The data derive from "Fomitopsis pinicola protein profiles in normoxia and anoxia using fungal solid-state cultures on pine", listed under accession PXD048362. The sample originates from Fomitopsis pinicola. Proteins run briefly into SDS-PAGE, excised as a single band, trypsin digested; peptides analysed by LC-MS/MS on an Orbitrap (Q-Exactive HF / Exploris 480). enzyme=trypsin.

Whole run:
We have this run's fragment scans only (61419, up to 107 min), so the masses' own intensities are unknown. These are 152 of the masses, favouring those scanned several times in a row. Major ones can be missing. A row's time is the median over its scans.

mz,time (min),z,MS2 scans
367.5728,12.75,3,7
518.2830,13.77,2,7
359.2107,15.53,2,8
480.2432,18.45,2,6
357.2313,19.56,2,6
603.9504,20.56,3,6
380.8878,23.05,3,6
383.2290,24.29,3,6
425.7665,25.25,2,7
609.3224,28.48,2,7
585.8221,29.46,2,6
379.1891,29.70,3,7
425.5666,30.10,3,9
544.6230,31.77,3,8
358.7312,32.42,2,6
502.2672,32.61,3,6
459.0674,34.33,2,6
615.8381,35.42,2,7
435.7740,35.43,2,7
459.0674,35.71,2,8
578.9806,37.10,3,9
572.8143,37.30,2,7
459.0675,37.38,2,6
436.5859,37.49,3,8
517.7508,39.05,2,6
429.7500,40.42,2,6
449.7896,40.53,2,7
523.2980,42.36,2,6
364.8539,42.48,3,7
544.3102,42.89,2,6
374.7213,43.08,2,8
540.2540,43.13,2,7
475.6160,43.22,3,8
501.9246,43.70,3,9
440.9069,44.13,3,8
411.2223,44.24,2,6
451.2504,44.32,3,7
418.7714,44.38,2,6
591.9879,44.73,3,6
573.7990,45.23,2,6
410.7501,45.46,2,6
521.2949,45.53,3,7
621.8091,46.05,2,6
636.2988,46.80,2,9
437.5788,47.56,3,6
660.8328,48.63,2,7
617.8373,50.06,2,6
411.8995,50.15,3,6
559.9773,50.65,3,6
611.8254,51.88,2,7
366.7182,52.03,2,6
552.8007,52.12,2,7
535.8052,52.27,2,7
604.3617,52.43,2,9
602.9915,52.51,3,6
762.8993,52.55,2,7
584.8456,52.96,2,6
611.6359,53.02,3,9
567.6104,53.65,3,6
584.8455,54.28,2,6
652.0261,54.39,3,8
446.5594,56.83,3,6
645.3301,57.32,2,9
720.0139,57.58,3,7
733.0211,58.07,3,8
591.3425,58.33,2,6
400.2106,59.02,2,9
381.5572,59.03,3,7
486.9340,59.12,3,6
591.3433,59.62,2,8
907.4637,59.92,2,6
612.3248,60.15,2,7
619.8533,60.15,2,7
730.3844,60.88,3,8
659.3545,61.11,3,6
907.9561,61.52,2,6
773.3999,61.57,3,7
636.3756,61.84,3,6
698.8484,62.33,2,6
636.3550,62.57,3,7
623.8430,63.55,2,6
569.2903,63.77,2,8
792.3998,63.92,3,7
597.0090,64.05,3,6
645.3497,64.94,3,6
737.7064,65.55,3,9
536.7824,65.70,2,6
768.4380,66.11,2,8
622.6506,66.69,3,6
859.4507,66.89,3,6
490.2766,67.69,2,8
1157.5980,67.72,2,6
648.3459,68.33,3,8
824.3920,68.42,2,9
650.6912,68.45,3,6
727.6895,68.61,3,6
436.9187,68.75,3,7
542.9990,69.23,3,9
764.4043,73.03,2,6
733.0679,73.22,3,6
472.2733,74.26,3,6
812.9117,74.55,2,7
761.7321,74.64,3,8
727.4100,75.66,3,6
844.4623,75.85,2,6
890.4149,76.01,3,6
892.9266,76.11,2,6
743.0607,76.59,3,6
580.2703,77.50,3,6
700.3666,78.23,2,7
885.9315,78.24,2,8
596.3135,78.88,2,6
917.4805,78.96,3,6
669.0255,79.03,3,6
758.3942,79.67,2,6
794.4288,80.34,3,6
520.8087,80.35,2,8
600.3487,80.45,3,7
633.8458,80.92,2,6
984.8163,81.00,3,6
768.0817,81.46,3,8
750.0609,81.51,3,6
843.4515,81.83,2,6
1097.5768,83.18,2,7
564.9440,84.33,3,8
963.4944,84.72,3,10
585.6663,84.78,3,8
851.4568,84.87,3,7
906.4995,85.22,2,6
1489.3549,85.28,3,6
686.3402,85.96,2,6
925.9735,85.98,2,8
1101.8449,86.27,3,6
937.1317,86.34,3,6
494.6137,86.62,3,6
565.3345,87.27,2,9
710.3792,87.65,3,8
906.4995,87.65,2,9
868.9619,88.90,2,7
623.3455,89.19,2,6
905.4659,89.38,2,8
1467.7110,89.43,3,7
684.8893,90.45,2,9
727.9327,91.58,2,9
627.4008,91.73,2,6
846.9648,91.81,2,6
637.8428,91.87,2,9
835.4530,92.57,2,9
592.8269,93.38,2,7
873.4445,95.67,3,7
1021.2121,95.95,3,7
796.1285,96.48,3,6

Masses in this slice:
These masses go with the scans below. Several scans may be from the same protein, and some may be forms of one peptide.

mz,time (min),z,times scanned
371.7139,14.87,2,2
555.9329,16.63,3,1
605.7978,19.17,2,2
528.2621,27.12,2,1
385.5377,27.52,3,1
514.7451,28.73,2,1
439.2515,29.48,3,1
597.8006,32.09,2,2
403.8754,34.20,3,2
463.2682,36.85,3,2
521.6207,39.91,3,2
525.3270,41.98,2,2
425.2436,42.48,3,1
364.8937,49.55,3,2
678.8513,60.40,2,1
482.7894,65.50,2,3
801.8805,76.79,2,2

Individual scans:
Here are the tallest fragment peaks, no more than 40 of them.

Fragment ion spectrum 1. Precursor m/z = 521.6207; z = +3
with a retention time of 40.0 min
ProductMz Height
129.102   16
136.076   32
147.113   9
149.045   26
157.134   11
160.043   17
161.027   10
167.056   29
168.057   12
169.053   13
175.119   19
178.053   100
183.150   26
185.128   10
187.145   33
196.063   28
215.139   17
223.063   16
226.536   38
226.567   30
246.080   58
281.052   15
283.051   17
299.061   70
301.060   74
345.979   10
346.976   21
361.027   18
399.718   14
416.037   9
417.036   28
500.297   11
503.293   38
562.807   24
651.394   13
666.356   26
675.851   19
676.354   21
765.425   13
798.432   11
Best match: LNRPGLM[Oxidation]VYGGTIR [good]
Peaks accounted for:
- 136.076: imm Y
- 175.119: y1
- 399.718: b7++
- 503.293: y5
- 651.394: b6
- 666.356: y6
- 765.425: y7
- 798.432: b7

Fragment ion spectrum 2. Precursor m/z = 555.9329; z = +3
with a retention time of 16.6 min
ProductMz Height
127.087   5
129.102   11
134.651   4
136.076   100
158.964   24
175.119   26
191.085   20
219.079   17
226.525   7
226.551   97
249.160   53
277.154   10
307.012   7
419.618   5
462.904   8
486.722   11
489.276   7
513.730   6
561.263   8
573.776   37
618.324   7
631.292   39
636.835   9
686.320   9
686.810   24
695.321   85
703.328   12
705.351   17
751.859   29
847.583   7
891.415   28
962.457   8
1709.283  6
Best match: YLQDGRTEAAEQER [firm]
Peaks accounted for:
- 136.076: imm Y
- 175.119: y1
- 249.160: a2
- 277.154: b2
- 561.263: y4
- 573.776: y10++
- 631.292: y11++
- 686.810: y12-NH3++
- 695.321: y12++
- 703.328: y6
- 751.859: y13++

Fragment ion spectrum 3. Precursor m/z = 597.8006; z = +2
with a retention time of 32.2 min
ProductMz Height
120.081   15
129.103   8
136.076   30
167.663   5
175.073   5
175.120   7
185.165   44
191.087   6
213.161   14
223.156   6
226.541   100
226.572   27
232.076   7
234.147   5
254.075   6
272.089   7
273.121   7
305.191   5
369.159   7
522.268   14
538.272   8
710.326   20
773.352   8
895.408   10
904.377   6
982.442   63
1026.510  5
Best match: VISGQGMPSYR [firm]
Peaks accounted for:
- 136.076: imm Y
- 175.120: y1
- 185.165: a2
- 213.161: b2
- 273.121: int. SGQ
- 522.268: y4
- 710.326: y6
- 895.408: y8
- 982.442: y9

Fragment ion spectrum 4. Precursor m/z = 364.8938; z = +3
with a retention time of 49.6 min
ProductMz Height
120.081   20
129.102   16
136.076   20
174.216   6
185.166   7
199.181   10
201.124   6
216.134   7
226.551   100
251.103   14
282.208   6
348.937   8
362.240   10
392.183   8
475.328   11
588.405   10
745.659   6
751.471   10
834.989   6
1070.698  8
Best match: ILDYLLSKK [firm]
Peaks accounted for:
- 129.102: y1-H2O
- 136.076: imm Y
- 199.181: a2
- 362.240: y3
- 392.183: int. LDY
- 475.328: y4
- 588.405: y5
- 751.471: y6

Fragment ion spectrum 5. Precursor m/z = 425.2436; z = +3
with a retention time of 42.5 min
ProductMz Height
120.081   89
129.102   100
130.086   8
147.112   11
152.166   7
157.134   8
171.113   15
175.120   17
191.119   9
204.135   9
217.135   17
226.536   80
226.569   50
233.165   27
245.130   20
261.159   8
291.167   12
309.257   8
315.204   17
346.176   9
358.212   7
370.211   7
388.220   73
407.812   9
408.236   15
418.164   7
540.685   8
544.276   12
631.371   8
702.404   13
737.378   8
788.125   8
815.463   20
Best match: TPFIADLKPSGK [firm]
Peaks accounted for:
- 120.081: imm F
- 129.102: y1-H2O
- 130.086: y1-NH3
- 147.112: y1
- 171.113: a2
- 204.135: y2
- 291.167: y3
- 315.204: y6++
- 346.176: b3
- 358.212: int. PFI
- 370.211: y4-H2O
- 388.220: y4
- 408.236: y8++
- 544.276: int. PFIAD
- 815.463: y8

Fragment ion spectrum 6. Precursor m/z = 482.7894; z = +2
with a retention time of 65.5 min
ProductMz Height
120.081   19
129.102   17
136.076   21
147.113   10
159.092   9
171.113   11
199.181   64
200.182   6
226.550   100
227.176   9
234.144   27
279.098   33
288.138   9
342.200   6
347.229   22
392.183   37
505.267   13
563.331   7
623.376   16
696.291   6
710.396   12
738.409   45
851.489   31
Against scan 4, the neutral mass is about 128.10 Da lighter. Shifted by that mass: scan 4's y3 to 234.144 (y2 here), y4 to 347.229 (y3 here), y6 to 623.376 (y5 here).
Best match: ILDYLLSK [firm]
Peaks accounted for:
- 129.102: y1-H2O
- 136.076: imm Y
- 147.113: y1
- 199.181: a2
- 200.182: a2 M+1
- 227.176: b2
- 234.144: y2
- 279.098: int. DY
- 342.200: b3
- 347.229: y3
- 392.183: int. LDY
- 505.267: b4
- 623.376: y5
- 738.409: y6
- 851.489: y7

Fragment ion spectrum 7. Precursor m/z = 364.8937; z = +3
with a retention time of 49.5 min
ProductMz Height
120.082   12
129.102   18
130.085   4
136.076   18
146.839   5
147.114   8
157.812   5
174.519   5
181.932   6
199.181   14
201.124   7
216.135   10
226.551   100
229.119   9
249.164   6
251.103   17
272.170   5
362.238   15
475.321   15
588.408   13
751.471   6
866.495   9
Same precursor as scan 4 and at about the same time. Recurring here: scan 4's y3, y4, y5 and y6.
Best match: ILDYLLSKK [firm]
Peaks accounted for:
- 129.102: y1-H2O
- 130.085: y1-NH3
- 136.076: imm Y
- 147.114: y1
- 199.181: a2
- 362.238: y3
- 475.321: y4
- 588.408: y5
- 751.471: y6
- 866.495: y7

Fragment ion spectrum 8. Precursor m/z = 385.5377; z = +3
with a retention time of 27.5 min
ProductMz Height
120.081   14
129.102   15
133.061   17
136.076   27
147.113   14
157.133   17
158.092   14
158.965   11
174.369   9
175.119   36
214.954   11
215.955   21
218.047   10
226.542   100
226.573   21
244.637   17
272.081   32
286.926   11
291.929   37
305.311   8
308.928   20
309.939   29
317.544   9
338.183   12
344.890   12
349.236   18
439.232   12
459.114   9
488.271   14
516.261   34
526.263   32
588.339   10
Best match: IRDMISTYR [firm]
Peaks accounted for:
- 136.076: imm Y
- 158.092: y1-NH3
- 175.119: y1
- 338.183: y2
- 439.232: y3
- 516.261: b4
- 526.263: y4

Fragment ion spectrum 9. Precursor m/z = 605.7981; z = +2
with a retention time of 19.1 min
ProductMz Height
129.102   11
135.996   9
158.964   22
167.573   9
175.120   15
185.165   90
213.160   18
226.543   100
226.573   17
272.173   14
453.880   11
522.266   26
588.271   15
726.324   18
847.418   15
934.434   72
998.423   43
Relative to scan 3, this peptide measures about 15.99 Da heavier. Recurring here: scan 3's b2, y1 and y4. Moved by the same mass: that scan's y6 to 726.324.
Best match: VISGQGM[Oxidation]PSYR [good]
Peaks accounted for:
- 175.120: y1
- 185.165: a2
- 213.160: b2
- 522.266: y4
- 726.324: y6
- 934.434: y9-CH4SO

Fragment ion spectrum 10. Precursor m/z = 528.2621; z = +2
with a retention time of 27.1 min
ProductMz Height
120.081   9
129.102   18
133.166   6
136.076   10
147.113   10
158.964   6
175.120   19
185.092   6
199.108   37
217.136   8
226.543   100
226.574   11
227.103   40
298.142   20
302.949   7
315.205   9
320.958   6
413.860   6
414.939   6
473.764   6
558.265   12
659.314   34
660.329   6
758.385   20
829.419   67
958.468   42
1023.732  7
Best match: PEAVTGYYR [firm]
Peaks accounted for:
- 136.076: imm Y
- 175.120: y1
- 199.108: a2
- 227.103: b2
- 298.142: b3
- 558.265: y4
- 659.314: y5
- 758.385: y6
- 829.419: y7
- 958.468: y8

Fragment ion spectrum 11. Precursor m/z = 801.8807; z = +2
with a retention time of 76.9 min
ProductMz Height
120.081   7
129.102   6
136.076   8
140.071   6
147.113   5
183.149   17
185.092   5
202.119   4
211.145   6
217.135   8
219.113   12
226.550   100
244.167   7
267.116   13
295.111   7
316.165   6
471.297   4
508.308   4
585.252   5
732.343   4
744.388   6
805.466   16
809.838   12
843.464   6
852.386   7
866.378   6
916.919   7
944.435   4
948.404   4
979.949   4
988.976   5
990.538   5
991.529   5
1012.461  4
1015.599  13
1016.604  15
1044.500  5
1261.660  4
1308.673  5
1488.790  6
Best match: YMMEDVYSIGGIPK [good]
Peaks accounted for:
- 129.102: y1-H2O
- 136.076: imm Y
- 147.113: y1
- 244.167: y2
- 267.116: a2
- 295.111: b2
- 471.297: y5
- 1308.673: y12

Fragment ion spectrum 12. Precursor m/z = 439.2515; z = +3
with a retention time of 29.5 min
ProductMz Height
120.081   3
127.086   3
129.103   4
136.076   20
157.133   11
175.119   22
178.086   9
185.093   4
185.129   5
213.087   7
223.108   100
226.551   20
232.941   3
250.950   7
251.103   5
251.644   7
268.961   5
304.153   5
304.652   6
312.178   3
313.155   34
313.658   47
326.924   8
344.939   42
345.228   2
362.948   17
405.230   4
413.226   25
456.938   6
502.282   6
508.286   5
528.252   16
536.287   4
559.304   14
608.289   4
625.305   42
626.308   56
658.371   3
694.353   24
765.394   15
Best match: IKEVTSVGPVMR [good]
Peaks accounted for:
- 175.119: y1
- 251.644: y4++
- 405.230: y3
- 502.282: y4
- 559.304: y5
- 658.371: b6
Further peaks fit a co-eluting peptide: LAGEYGLR (2+), giving b2 185.129, y3 345.228, y4 508.286, y6 694.353, y7 765.394

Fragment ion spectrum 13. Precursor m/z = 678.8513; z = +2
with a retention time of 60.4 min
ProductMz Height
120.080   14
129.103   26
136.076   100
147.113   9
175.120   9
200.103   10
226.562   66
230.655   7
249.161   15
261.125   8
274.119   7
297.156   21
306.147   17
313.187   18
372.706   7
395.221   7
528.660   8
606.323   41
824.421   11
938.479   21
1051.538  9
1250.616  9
Best match: AAYLNFAPAQYK [good]
Peaks accounted for:
- 120.080: imm F
- 129.103: y1-H2O
- 136.076: imm Y
- 147.113: y1
- 200.103: int. AQ
- 297.156: int. PAQ
- 306.147: b3
- 606.323: y5
- 824.421: y7
- 938.479: y8
- 1051.538: y9

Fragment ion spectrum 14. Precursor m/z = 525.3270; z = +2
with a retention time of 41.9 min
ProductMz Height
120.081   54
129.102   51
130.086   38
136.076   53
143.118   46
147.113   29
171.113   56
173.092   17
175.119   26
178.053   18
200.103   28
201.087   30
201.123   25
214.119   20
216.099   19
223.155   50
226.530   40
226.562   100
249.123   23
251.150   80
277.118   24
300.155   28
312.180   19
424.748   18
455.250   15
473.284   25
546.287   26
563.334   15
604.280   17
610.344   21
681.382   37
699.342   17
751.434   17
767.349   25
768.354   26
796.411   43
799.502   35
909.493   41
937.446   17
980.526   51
Best match: HLLGLGQLAK [tentative]
Peaks accounted for:
- 129.102: y1-H2O
- 130.086: y1-NH3
- 147.113: y1
- 201.123: y2-NH3
- 223.155: a2
- 251.150: b2
- 799.502: y8

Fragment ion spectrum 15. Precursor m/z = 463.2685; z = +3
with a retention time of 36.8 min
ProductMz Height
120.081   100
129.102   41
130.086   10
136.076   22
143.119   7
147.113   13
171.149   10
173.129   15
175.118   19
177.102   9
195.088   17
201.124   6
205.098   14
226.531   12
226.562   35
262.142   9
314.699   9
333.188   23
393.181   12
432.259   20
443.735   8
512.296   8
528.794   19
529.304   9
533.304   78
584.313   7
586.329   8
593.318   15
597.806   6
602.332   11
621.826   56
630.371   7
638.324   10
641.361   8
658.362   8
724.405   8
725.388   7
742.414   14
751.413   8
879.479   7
Best match: KLIDGNTLTVTGR [firm]
Peaks accounted for:
- 175.118: y1
- 333.188: y3
- 432.259: y4
- 533.304: y5
- 641.361: b6
- 724.405: b7-H2O
- 725.388: b7-NH3
- 742.414: b7

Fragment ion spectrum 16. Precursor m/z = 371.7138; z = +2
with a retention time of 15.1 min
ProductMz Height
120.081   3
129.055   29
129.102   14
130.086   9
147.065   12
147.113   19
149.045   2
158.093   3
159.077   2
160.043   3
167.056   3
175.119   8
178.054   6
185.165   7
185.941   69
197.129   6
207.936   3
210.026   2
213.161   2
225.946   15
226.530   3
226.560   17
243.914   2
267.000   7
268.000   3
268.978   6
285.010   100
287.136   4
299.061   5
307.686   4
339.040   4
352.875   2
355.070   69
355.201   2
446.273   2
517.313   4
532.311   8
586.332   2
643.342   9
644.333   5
Best match: AGPAASIR [good]
Peaks accounted for:
- 158.093: y1-NH3
- 175.119: y1
- 307.686: y6++
- 446.273: y4
- 517.313: y5

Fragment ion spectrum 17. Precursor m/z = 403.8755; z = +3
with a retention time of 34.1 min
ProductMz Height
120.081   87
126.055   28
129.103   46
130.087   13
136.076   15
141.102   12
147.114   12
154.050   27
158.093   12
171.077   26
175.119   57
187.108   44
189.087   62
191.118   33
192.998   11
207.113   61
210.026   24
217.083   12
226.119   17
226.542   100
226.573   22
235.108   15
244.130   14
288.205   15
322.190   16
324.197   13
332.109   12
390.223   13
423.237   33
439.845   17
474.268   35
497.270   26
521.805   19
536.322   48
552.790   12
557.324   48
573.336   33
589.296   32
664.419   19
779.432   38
Best match: SEDVDKLTFR [firm]
Peaks accounted for:
- 120.081: imm F
- 158.093: y1-NH3
- 175.119: y1
- 189.087: a2
- 217.083: b2
- 322.190: y2
- 324.197: y5-NH3++
- 332.109: b3
- 390.223: y6++
- 423.237: y3
- 497.270: y8++
- 536.322: y4
- 552.790: y9-H2O++
- 664.419: y5
- 779.432: y6

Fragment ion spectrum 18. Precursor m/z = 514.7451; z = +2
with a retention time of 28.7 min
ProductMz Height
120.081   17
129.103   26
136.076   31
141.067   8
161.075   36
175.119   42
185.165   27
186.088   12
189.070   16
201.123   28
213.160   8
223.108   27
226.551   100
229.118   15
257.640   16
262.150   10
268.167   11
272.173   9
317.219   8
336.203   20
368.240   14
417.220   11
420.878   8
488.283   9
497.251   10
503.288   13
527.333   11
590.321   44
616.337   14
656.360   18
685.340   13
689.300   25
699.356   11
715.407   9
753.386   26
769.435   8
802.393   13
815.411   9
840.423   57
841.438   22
Best match: GMSYSLQSR [firm]
Peaks accounted for:
- 136.076: imm Y
- 161.075: a2
- 175.119: y1
- 189.070: b2
- 262.150: y2
- 503.288: y4
- 590.321: y5
- 753.386: y6
- 840.423: y7

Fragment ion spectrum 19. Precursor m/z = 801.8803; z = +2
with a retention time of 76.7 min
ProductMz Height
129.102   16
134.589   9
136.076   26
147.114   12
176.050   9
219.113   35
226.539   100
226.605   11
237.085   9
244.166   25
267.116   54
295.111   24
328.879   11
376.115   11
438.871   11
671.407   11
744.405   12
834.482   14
Same precursor as scan 11 and at about the same time. Shared peaks include scan 11's b2, y1 and y2.
Best match: YMMEDVYSIGGIPK [good]
Peaks accounted for:
- 129.102: y1-H2O
- 136.076: imm Y
- 147.114: y1
- 244.166: y2
- 267.116: a2
- 295.111: b2
- 376.115: int. MED
- 671.407: y7
- 834.482: y8

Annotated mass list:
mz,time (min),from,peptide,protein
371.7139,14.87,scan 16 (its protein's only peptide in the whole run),AGPAASIR,Epoxide hydrolase N-terminal domain-containing protein (S8FJW2) (rests on one peptide)
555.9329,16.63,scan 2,YLQDGRTEAAEQER,dihydroxy-acid dehydratase (S8EJI8)
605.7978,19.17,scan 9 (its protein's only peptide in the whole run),VISGQGM[Oxidation]PSYR,DnaJ-domain-containing protein (A0A165NEC4) (rests on one peptide)
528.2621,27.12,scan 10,PEAVTGYYR,Gfd2/YDR514C-like C-terminal domain-containing protein (S8EFH4)
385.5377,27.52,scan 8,IRDMISTYR,Gfd2/YDR514C-like C-terminal domain-containing protein (S8EFH4)
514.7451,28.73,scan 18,GMSYSLQSR,dihydroxy-acid dehydratase (S8EJI8)
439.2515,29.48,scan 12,IKEVTSVGPVMR,dihydroxy-acid dehydratase (S8EJI8)
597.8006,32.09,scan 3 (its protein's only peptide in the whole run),VISGQGMPSYR,DnaJ-domain-containing protein (A0A165NEC4) (rests on one peptide)
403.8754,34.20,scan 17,SEDVDKLTFR,Gfd2/YDR514C-like C-terminal domain-containing protein (S8EFH4)
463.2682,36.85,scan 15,KLIDGNTLTVTGR,dihydroxy-acid dehydratase (S8EJI8)
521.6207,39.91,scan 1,LNRPGLM[Oxidation]VYGGTIR,dihydroxy-acid dehydratase (S8EJI8)
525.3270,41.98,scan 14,HLLGLGQLAK (uncertain),"dihydroxy-acid dehydratase (S8EJI8), if the peptide is right"
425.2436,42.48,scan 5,TPFIADLKPSGK,dihydroxy-acid dehydratase (S8EJI8)
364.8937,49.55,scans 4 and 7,ILDYLLSKK,dihydroxy-acid dehydratase (S8EJI8)
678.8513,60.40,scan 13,AAYLNFAPAQYK,HCP-like protein (S8E1V3)
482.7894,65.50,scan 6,ILDYLLSK,dihydroxy-acid dehydratase (S8EJI8)
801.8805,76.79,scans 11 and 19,YMMEDVYSIGGIPK,dihydroxy-acid dehydratase (S8EJI8)

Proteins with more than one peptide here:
- Scans 1, 2, 4, 5, 6, 7, 11, 12, 15, 18 and 19: 9 peptides of dihydroxy-acid dehydratase (FOMPIDRAFT_1139423, S8EJI8, Fomitopsis schrenkii). These scans cover residues 90-98, 137-150, 172-185, 233-244 and 305-351 of its 568 residues. Scan 14 may belong here too.
- Scans 8, 10 and 17: 3 peptides of Gfd2/YDR514C-like C-terminal domain-containing protein (FOMPIDRAFT_1022316, S8EFH4, Fomitopsis schrenkii). These scans cover residues 2-10, 229-238 and 241-249 of its 440 residues.